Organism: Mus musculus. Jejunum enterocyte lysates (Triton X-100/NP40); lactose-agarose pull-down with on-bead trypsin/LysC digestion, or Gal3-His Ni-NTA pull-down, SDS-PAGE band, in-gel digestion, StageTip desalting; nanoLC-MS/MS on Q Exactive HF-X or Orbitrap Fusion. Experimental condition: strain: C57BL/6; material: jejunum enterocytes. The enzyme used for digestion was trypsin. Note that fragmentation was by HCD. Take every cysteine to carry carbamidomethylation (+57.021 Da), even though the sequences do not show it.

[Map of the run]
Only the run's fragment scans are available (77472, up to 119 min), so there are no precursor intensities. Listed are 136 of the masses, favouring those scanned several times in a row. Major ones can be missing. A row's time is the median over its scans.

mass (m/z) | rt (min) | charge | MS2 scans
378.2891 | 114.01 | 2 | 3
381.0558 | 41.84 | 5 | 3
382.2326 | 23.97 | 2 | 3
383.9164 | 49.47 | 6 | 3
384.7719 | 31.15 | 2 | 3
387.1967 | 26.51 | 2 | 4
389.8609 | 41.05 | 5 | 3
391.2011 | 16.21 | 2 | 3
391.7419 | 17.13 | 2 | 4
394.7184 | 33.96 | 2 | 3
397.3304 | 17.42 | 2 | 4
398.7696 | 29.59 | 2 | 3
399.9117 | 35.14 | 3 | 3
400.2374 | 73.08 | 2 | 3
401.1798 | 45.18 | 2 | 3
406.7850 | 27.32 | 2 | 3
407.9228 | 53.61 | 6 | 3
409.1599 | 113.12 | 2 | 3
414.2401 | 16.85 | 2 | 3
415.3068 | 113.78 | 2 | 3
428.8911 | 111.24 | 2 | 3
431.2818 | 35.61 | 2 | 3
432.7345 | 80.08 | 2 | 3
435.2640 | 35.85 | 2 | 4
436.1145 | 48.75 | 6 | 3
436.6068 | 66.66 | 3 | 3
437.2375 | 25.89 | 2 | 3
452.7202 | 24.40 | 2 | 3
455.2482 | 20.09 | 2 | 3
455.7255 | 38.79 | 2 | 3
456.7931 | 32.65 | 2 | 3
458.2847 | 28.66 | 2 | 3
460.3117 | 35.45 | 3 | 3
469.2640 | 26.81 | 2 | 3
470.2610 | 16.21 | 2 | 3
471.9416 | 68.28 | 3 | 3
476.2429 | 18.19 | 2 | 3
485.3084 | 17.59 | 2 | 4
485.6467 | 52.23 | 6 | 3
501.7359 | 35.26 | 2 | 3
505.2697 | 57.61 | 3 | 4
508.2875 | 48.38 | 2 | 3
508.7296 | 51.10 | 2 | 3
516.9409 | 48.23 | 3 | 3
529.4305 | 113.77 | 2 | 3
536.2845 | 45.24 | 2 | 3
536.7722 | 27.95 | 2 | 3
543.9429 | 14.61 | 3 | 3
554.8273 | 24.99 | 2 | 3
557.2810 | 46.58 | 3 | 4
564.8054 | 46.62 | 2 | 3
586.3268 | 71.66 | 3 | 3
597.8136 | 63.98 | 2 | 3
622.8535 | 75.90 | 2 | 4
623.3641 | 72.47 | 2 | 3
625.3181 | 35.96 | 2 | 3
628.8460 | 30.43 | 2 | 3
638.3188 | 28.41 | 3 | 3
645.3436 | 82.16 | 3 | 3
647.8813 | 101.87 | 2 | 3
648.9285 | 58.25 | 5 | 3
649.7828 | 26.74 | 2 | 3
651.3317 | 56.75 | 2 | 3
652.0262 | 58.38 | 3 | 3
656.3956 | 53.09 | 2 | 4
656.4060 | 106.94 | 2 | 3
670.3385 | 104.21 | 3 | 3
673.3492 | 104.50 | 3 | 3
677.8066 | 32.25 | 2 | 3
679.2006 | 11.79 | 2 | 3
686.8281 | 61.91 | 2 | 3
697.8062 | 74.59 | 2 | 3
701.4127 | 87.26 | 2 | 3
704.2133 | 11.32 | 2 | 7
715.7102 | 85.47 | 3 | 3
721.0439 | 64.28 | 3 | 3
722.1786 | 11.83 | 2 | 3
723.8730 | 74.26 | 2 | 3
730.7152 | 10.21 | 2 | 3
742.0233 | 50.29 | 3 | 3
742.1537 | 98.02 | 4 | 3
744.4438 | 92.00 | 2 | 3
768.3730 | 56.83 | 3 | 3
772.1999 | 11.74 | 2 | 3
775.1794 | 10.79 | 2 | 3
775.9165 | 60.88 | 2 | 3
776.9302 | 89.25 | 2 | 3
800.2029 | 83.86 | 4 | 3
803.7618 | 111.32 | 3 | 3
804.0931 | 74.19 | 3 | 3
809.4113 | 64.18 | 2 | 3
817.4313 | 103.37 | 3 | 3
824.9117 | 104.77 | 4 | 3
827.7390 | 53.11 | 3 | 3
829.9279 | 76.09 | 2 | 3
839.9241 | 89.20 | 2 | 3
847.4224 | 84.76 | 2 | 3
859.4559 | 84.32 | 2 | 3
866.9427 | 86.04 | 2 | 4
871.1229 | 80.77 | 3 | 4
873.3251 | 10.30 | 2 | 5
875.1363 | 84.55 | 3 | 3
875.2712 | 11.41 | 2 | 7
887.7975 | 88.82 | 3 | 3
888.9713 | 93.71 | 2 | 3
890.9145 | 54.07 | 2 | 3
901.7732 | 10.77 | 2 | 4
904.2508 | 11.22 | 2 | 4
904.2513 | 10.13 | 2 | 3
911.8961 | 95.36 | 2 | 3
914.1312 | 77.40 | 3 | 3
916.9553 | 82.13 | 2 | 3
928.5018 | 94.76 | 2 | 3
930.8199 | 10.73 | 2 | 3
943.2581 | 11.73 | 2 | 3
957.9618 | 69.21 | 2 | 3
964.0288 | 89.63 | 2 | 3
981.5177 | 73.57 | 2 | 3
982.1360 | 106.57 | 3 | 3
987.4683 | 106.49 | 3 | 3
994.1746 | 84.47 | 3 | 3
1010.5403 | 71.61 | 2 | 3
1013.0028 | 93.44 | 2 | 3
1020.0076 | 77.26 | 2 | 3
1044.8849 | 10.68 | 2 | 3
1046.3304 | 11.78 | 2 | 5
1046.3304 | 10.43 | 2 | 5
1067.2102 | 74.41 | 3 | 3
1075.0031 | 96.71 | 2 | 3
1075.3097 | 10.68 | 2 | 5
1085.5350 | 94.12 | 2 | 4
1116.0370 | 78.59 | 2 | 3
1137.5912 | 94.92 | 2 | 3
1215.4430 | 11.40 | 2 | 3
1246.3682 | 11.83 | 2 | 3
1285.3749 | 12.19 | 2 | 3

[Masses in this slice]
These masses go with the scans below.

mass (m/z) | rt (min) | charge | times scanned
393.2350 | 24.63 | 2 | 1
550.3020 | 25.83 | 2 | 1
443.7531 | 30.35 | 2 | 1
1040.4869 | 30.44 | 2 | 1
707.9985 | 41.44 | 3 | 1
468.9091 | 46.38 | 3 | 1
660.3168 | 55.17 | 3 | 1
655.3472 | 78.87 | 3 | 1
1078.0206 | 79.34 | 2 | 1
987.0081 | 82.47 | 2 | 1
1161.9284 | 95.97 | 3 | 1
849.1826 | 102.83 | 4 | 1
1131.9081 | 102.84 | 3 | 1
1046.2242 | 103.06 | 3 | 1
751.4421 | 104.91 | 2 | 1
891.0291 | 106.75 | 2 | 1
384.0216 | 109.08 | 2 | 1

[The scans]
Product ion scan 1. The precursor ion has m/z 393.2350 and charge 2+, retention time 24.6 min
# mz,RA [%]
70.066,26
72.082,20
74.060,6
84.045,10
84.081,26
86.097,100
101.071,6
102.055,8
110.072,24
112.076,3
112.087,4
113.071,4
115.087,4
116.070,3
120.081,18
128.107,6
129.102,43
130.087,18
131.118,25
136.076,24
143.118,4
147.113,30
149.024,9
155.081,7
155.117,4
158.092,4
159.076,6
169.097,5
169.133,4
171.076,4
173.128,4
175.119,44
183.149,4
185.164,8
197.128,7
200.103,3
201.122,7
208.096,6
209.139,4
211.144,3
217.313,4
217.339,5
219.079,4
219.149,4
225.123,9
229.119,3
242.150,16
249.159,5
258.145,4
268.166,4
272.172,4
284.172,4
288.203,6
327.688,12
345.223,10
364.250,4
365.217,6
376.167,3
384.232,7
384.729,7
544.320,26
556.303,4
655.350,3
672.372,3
Likeliest peptide: LQAQGIR
Match probability: 0.95
What each peak is:
ion	m/z
imm Q-NH3	84.05
imm L/I	86.10
imm Q	101.07
imm R-NH3	112.09
y1-NH3	158.09
y1	175.12
b2-NH3	225.12
b2	242.15
y2	288.20
y3	345.22
prec-H2O++	384.23
y5	544.32
y6-NH3	655.35
y6	672.37

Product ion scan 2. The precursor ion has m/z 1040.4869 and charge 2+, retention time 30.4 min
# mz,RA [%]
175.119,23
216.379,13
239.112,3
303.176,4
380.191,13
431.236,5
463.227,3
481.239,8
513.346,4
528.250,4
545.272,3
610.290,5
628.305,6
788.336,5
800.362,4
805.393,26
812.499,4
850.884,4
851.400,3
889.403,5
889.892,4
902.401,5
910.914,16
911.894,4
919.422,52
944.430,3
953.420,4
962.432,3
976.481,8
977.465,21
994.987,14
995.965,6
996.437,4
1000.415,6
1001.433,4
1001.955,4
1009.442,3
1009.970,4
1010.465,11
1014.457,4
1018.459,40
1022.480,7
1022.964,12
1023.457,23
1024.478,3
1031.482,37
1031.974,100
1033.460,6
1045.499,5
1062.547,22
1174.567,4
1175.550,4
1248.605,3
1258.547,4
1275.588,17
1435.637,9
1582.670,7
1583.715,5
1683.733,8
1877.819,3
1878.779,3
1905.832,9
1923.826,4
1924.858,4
Likeliest peptide: LEHTFCTETRPYNQGAR
Match probability: 0.99
What each peak is:
ion	m/z
y1	175.12
HT internal	239.11
y3	303.18
b3	380.19
y4	431.24
b4-H2O	463.23
b4	481.24
y5-NH3	528.25
y5	545.27
b5-H2O	610.29
b5	628.31
b6	788.34
y13++	800.36
y7	805.39
y14++	850.88
b7	889.40
y15-NH3++	910.91
y15++	919.42
b16-H2O++	944.43
b16++	953.42
b8-H2O	1000.42
prec-H2O++	1031.48
prec-NH3++	1031.97
y9-NH3	1045.50
y9	1062.55
y10-NH3	1174.57
b10-NH3	1258.55
b10	1275.59
y12-NH3	1435.64
y14-NH3	1683.73
b16	1905.83

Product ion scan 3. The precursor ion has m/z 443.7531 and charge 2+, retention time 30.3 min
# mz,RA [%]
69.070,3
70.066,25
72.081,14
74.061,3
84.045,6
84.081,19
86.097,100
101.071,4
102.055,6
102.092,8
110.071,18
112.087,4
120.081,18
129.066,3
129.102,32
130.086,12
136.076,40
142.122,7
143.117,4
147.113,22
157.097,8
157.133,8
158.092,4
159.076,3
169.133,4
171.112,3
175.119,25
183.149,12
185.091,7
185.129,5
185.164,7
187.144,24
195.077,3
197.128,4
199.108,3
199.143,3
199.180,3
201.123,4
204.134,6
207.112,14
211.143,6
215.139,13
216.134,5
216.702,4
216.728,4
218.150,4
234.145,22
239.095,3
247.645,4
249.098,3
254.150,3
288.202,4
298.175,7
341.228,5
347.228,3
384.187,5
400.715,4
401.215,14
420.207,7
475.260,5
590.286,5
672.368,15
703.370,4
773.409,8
Likeliest peptide: ITGTIPER
Match probability: 0.99
What each peak is:
ion	m/z
imm P	70.07
imm T	74.06
imm E-H2O	84.05
imm L/I	86.10
imm E	102.06
imm R-NH3	112.09
y1-NH3	158.09
y1	175.12
a2	187.14
b2-H2O	197.13
b2	215.14
b3-H2O	254.15
y3-NH3	384.19
y3	401.22
y6	672.37
y7	773.41

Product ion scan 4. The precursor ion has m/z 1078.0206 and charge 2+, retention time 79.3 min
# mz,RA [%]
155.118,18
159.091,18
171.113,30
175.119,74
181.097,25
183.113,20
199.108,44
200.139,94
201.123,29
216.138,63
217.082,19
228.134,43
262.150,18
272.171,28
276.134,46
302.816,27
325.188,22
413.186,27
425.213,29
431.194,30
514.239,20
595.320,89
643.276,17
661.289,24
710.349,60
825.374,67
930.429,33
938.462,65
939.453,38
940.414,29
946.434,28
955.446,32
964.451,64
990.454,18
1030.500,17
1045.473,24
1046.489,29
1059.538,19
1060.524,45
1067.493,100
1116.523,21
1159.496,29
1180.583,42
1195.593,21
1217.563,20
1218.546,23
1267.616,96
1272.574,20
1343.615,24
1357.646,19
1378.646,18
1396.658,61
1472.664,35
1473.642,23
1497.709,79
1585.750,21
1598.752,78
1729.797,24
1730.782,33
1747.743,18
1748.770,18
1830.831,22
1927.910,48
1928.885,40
Likeliest peptide: NLPTMTTESLEIDDGLYSR
Match probability: 0.90
What each peak is:
ion	m/z
GL internal	171.11
y1	175.12
PT-H2O internal	181.10
SL-H2O internal	183.11
PT internal	199.11
a2	200.14
SL internal	201.12
ES internal	217.08
b2	228.13
y2	262.15
b3	325.19
y3	425.21
PTMT internal	431.19
y5	595.32
PTMTTE internal	661.29
y6	710.35
y7	825.37
y8	938.46
y17-H2O++	955.45
y17++	964.45
y9	1067.49
y10	1180.58
b11	1217.56
y11	1267.62
y12-H2O	1378.65
y12	1396.66
y13	1497.71
y14	1598.75
y15	1729.80
y16	1830.83
y17	1927.91

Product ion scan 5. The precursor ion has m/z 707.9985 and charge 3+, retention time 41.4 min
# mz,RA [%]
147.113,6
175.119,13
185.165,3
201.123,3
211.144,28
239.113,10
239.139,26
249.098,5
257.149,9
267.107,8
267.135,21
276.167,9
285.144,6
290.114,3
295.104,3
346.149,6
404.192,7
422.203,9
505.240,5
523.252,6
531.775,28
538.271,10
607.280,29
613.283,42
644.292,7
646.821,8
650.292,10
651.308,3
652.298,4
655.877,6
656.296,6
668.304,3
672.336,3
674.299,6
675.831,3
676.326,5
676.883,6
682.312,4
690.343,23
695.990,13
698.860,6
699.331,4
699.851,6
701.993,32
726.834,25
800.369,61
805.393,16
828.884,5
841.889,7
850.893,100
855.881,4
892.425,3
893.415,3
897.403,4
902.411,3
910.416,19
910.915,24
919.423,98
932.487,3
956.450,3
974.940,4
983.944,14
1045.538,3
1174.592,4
Compared with scan 2, this peptide measures about 42.01 Da heavier. Recurring here: scan 2's y1, y7, y13++, y14++ and y15++. Shifted by that mass: that scan's b3 to 422.20, b4 to 523.25.
Likeliest peptide: (+42.01)-LEHTFCTETRPYNQGAR
Match probability: 0.85
What each peak is:
ion	m/z
y1	175.12
HT internal	239.11
EH-H2O internal	249.10
a2	257.15
EH internal	267.11
b2-H2O	267.14
b2	285.14
b3-H2O	404.19
b3	422.20
b4-H2O	505.24
b4	523.25
y9++	531.78
y15+++	613.28
y11++	646.82
b10-H2O++	650.29
y16+++	656.30
prec-H2O+++	701.99
y12++	726.83
y13++	800.37
y7	805.39
y14-H2O++	841.89
y14++	850.89
y15-NH3++	910.92
y15++	919.42
y16-H2O++	974.94
y16++	983.94

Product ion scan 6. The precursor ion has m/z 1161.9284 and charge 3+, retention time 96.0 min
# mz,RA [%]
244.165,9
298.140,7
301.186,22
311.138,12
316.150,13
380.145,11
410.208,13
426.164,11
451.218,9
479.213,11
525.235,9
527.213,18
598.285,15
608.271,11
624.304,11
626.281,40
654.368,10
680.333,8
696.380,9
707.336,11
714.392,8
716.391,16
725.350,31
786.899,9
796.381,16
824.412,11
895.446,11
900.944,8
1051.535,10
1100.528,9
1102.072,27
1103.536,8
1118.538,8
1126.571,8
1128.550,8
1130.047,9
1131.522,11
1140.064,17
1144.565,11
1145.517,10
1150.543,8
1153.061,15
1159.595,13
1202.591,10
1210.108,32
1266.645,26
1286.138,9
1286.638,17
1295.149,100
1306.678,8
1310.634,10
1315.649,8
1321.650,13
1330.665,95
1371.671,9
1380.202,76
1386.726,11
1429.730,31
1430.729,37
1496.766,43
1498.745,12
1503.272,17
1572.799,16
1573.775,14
Likeliest peptide: VTDYFVVAGLTDTSTLLDQEINRTDTNSIGPK
Match probability: 0.90
What each peak is:
ion	m/z
y2	244.17
b3-H2O	298.14
y3	301.19
YF internal	311.14
b3	316.15
TDY internal	380.15
YFV internal	410.21
DYF internal	426.16
a4	451.22
b4	479.21
DYFV internal	525.24
TDYF internal	527.21
a5	598.29
b5-H2O	608.27
b5	626.28
b6-H2O	707.34
y7	716.39
b6	725.35
y14++	786.90
b7	824.41
b8	895.45
y16++	900.94
y19++	1051.54
y20++	1102.07
y11	1202.59
y22++	1210.11
y23++	1266.65
y24-H2O++	1286.14
y24-NH3++	1286.64
y24++	1295.15
y25-H2O++	1321.65
y25++	1330.67
y26-NH3++	1371.67
y26++	1380.20
y27++	1429.73
y28++	1503.27
y14	1572.80

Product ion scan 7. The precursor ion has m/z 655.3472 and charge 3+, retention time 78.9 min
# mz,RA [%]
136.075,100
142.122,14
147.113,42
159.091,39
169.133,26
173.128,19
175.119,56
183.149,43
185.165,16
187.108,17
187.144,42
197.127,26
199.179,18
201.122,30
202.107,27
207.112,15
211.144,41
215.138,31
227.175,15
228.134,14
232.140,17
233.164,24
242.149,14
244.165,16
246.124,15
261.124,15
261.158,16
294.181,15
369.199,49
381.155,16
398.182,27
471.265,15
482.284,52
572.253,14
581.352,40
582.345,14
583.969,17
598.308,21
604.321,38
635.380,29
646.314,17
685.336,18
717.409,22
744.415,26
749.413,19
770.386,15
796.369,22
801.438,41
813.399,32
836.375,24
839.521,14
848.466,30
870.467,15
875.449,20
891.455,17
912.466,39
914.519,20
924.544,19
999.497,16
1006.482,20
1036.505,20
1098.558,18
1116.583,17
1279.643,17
Likeliest peptide: ITPLLM(+15.99)YSDLGYVIHGR
Match probability: 0.99
What each peak is:
ion	m/z
imm Y	136.08
y1	175.12
a2	187.14
b2-H2O	197.13
b2	215.14
y2	232.14
b3-H2O	294.18
y3	369.20
PLLM(+15.99) internal	471.27
y4	482.28
y5	581.35
y15+++	583.97
y6	744.42
y13++	770.39
y7	801.44
b7	848.47
y15++	875.45
y8	914.52
y10-H2O	1098.56
y10	1116.58
y11	1279.64

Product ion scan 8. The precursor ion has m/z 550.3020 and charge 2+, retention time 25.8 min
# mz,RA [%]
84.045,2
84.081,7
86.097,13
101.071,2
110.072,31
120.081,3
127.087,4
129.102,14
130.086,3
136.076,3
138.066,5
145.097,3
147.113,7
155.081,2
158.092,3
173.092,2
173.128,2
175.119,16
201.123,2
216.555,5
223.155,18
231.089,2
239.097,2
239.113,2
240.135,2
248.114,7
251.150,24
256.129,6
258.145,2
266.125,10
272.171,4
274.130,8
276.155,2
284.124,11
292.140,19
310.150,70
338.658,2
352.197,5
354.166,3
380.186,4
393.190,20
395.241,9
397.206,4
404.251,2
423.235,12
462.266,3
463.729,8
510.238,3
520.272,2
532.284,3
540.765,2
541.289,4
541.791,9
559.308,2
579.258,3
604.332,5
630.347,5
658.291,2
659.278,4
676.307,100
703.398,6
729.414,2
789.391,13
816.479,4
Likeliest peptide: (+26.02)-QEIVAEKEK
Match probability: 0.75
What each peak is:
ion	m/z
imm E-H2O	84.05
imm K-NH3	84.08
imm L/I	86.10
imm Q	101.07
a1	127.09
y1-H2O	129.10
y1-NH3	130.09
y1	147.11
b1	155.08
a2	256.13
y2-H2O	258.15
y2	276.16
b2	284.12
y6++	352.20
b3-NH3	380.19
b3	397.21
y3	404.25
prec-NH3++	541.79
y5	604.33
y6	703.40
y7	816.48

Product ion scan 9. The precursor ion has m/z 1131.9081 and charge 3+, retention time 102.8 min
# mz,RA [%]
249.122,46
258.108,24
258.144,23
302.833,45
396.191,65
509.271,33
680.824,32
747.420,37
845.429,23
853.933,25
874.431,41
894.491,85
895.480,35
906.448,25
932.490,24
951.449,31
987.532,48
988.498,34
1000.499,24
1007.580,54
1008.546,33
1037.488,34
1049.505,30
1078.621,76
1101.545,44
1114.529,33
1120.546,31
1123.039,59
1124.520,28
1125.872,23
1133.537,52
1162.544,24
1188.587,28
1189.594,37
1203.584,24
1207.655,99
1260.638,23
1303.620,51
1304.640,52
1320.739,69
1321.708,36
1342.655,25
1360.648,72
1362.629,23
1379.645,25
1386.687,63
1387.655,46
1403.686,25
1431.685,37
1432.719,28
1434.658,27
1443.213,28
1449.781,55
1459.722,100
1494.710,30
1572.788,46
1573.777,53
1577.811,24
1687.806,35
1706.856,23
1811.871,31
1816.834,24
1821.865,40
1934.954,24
Likeliest peptide: TFFILHDINSDGVLDEQELEALFTKELEK
Match probability: 0.99
What each peak is:
ion	m/z
b2	249.12
EQ internal	258.11
y2-H2O	258.14
b3	396.19
b4	509.27
b12++	680.82
y6	747.42
y14-NH3++	845.43
y14++	853.93
b7	874.43
y7	894.49
b8	987.53
y8	1007.58
y17-H2O++	1008.55
b18++	1037.49
y9	1078.62
b10	1188.59
b10 isotope	1189.59
y10	1207.66
y22++	1260.64
b11	1303.62
y11	1320.74
b12-H2O	1342.66
b12	1360.65
y24++	1386.69
y25++	1443.21
y12	1449.78
b13	1459.72
b26-NH3++	1494.71
b14	1572.79
y13	1577.81
b15	1687.81
y14	1706.86

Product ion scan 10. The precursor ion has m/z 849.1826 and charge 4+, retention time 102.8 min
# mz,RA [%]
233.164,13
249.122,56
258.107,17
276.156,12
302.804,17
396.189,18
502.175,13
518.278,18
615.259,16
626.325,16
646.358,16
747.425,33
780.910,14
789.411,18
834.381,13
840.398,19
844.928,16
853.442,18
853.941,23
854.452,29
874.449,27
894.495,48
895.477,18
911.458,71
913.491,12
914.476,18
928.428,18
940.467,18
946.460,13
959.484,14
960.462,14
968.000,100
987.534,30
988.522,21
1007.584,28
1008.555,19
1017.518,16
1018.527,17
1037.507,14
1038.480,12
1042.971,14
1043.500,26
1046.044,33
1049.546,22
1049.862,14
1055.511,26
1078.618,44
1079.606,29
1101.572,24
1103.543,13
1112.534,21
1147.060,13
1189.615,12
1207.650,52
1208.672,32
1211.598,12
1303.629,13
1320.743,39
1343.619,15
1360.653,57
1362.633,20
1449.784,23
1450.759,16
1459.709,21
The same neutral mass as scan 9, in a different charge state and at about the same time. Recurring here: scan 9's y6, y7, y8, y9, y10, y11, y12 and y14++.
Likeliest peptide: TFFILHDINSDGVLDEQELEALFTKELEK
Match probability: 0.99
What each peak is:
ion	m/z
b2	249.12
EQ internal	258.11
y2	276.16
b3	396.19
DEQE internal	502.18
y4	518.28
y6	747.43
y13-NH3++	780.91
y13++	789.41
prec-NH3++++	844.93
y14++	853.94
b7	874.45
y7	894.50
y15++	911.46
b25+++	959.48
y16++	968.00
b8	987.53
y8	1007.58
y17++	1017.52
b18++	1037.51
y18++	1046.04
y9	1078.62
b9	1101.57
y19++	1103.54
y20++	1147.06
y10	1207.65
b11	1303.63
y11	1320.74
b12-NH3	1343.62
b12	1360.65
y12	1449.78
b13	1459.71

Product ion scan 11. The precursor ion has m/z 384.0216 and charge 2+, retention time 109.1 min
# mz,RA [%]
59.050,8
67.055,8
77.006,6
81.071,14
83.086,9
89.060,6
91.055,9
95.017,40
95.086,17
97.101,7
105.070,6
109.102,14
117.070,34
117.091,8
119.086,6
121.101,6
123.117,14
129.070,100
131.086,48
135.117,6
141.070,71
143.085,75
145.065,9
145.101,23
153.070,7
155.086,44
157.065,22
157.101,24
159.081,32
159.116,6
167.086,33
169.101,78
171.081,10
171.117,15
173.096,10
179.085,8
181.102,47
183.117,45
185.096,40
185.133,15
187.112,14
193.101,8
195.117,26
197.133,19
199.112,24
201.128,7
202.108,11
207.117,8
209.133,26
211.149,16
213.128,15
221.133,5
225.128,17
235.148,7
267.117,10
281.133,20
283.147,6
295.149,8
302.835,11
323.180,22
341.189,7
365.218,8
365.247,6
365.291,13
Likeliest peptide: not identified

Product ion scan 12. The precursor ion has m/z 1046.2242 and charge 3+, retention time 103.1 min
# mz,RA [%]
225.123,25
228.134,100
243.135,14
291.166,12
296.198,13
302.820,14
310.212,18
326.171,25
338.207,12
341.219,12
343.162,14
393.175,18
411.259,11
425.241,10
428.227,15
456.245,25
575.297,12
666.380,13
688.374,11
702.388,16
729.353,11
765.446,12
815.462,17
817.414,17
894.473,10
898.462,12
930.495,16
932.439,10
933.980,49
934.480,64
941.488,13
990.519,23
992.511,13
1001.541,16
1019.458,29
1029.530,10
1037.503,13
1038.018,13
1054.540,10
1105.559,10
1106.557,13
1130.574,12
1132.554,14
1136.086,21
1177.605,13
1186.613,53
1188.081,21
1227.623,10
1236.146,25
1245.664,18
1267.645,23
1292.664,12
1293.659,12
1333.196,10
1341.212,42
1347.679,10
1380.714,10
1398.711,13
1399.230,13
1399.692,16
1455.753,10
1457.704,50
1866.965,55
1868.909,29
Likeliest peptide: INIDPLVTYQLPFNQLHEALELFHSGK
Match probability: 0.99
What each peak is:
ion	m/z
LE-H2O internal	225.12
b2	228.13
LE internal	243.14
y3	291.17
PLV internal	310.21
IDP internal	326.17
b3	341.22
NID internal	343.16
TYQ internal	393.18
PLVT internal	411.26
DPLV internal	425.24
y4	428.23
b4	456.25
y5	575.30
b6	666.38
y6	688.37
b7	765.45
y7	817.41
y8	930.50
y16++	933.98
y16++ isotope	934.48
y17++	990.52
y9	1001.54
y18++	1054.54
y10	1130.57
y19++	1136.09
y20-H2O++	1177.61
y20++	1186.61
y21-NH3++	1227.62
y21++	1236.15
y11	1267.65
y22++	1292.66
y23++	1341.21
y12	1380.71
y24++	1398.71
y16	1866.97

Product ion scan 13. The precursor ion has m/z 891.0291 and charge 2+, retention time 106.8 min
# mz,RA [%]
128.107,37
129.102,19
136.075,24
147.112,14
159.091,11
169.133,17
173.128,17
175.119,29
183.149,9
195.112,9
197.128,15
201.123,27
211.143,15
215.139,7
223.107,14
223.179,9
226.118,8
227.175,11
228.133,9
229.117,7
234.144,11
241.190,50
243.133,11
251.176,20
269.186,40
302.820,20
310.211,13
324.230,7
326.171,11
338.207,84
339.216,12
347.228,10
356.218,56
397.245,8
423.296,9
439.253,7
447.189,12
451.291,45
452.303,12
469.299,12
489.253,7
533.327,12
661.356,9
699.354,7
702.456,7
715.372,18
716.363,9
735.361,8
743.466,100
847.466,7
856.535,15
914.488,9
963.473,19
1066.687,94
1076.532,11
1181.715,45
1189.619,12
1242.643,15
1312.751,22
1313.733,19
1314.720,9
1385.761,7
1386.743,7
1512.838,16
Likeliest peptide: (+42.01)-LLSLMDPLLPLSVLSK
Match probability: 0.85
What each peak is:
ion	m/z
a1	128.11
y1-H2O	129.10
y1	147.11
LS-CO internal	173.13
PL-CO internal	183.15
LS internal	201.12
PL internal	211.14
LL internal	227.18
y2	234.14
a2	241.19
b2-H2O	251.18
b2	269.19
PLL internal	324.23
DPL internal	326.17
b3-H2O	338.21
y3	347.23
b3	356.22
PLSV internal	397.25
DPLL internal	439.25
SLMD internal	447.19
b4-H2O	451.29
b4	469.30
y5	533.33
b6	715.37
y7	743.47
y8	856.54
y10	1066.69
y11	1181.72
y12	1312.75

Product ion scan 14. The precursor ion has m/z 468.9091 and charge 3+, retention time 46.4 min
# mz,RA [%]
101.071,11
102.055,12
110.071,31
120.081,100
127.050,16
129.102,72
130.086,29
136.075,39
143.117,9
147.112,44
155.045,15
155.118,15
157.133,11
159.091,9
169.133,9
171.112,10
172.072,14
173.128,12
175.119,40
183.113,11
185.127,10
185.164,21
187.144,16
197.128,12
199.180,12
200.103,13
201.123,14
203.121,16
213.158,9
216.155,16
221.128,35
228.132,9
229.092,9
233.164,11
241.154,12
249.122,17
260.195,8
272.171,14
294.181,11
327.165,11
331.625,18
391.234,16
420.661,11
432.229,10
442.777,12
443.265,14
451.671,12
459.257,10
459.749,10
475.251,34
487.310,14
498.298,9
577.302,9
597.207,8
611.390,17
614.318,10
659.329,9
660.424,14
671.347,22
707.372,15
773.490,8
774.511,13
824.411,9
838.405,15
Likeliest peptide: NNLNPM(+15.99)WKPFK
Match probability: 0.98
What each peak is:
ion	m/z
imm F	120.08
y1-H2O	129.10
y1-NH3	130.09
y1	147.11
imm W	159.09
b2	229.09
y2	294.18
y3	391.23
y7++	475.25

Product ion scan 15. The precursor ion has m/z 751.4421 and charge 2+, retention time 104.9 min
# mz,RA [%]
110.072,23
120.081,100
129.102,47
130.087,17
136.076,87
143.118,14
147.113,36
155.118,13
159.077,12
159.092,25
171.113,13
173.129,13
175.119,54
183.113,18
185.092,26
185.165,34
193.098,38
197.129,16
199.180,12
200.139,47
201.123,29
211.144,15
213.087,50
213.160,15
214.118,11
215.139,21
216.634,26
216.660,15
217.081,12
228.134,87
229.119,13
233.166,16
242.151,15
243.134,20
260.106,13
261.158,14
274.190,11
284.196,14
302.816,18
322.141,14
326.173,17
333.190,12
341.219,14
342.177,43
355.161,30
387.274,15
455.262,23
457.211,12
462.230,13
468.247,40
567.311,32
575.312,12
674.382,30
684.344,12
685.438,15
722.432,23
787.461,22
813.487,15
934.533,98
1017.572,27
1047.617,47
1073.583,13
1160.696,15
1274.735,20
Likeliest peptide: NLNLIFIVLETGR
Match probability: 0.99
What each peak is:
ion	m/z
imm F	120.08
y1	175.12
a2	200.14
b2	228.13
y3	333.19
LNL internal	341.22
b3	342.18
b4	455.26
y4	462.23
y5	575.31
y6	674.38
y7	787.46
y8	934.53
y9	1047.62
y10	1160.70
y11	1274.74

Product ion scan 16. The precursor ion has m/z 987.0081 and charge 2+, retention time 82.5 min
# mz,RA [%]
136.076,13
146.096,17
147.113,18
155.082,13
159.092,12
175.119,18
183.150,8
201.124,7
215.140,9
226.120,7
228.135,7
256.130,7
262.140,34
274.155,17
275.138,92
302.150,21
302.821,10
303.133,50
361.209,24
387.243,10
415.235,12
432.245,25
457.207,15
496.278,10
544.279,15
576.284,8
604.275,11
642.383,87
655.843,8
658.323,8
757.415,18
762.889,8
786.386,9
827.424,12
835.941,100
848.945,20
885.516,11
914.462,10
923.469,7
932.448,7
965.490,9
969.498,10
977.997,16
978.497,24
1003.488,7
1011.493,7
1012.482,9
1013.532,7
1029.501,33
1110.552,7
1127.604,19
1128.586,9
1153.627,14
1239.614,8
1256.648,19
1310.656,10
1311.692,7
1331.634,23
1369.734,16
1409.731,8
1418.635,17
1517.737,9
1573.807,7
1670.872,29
Likeliest peptide: (+26.02)-EFPGFLENQKDPLAVDK
Match probability: 0.90
What each peak is:
ion	m/z
y1	147.11
PG internal	155.08
y2	262.14
a2	275.14
FPG internal	302.15
b2	303.13
y3	361.21
PGFL internal	415.24
y4	432.25
b4	457.21
PLAVD internal	496.28
PGFLE internal	544.28
a5	576.28
b5	604.28
y6	642.38
PGFLEN internal	658.32
y7	757.42
y15-NH3++	827.42
y15++	835.94
prec-H2O++	978.00
prec-NH3++	978.50
y10	1127.60
y11-NH3	1239.61
y11	1256.65
b11	1331.63
y12	1369.73
y14	1573.81
y15	1670.87

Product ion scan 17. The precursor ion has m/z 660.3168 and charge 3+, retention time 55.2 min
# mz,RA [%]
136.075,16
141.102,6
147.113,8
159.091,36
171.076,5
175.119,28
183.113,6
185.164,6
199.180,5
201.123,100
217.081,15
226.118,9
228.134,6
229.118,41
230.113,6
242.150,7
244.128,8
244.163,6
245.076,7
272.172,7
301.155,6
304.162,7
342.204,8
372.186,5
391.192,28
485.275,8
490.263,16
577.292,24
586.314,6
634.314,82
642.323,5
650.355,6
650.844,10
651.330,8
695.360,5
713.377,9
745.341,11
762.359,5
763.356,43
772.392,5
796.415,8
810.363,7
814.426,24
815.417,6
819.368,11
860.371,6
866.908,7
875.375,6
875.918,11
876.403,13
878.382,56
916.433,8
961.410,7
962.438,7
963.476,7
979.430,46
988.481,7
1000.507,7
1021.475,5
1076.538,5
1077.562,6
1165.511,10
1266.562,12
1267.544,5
Likeliest peptide: DLIDKQTWTDEGSVSER
Match probability: 0.99
What each peak is:
ion	m/z
imm W	159.09
y1	175.12
a2	201.12
TD internal	217.08
b2	229.12
QT internal	230.11
DK internal	244.13
DE internal	245.08
y2	304.16
b3	342.20
DKQ internal	372.19
y3	391.19
y4	490.26
y5	577.29
y6	634.31
b6	713.38
b13++	745.34
y7	763.36
b7-H2O	796.42
y14-H2O++	810.36
b7	814.43
y14++	819.37
y8-H2O	860.37
y15-H2O++	866.91
y15++	875.92
y8	878.38
y9	979.43
b8	1000.51
y10	1165.51
y11	1266.56

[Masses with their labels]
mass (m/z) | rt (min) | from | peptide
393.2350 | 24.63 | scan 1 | LQAQGIR
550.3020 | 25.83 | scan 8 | (+26.02)-QEIVAEKEK (uncertain)
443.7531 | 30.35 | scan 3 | ITGTIPER
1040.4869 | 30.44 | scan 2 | LEHTFCTETRPYNQGAR
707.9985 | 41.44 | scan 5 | (+42.01)-LEHTFCTETRPYNQGAR
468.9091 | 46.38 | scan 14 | NNLNPM(+15.99)WKPFK
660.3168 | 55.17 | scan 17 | DLIDKQTWTDEGSVSER
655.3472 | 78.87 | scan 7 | ITPLLM(+15.99)YSDLGYVIHGR
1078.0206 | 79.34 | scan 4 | NLPTMTTESLEIDDGLYSR
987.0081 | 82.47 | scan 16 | (+26.02)-EFPGFLENQKDPLAVDK
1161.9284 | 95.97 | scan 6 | VTDYFVVAGLTDTSTLLDQEINRTDTNSIGPK
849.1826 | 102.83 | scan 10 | TFFILHDINSDGVLDEQELEALFTKELEK
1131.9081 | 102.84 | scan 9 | TFFILHDINSDGVLDEQELEALFTKELEK
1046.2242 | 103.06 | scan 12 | INIDPLVTYQLPFNQLHEALELFHSGK
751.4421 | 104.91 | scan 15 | NLNLIFIVLETGR
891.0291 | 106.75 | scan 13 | (+42.01)-LLSLMDPLLPLSVLSK
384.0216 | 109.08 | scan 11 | unassigned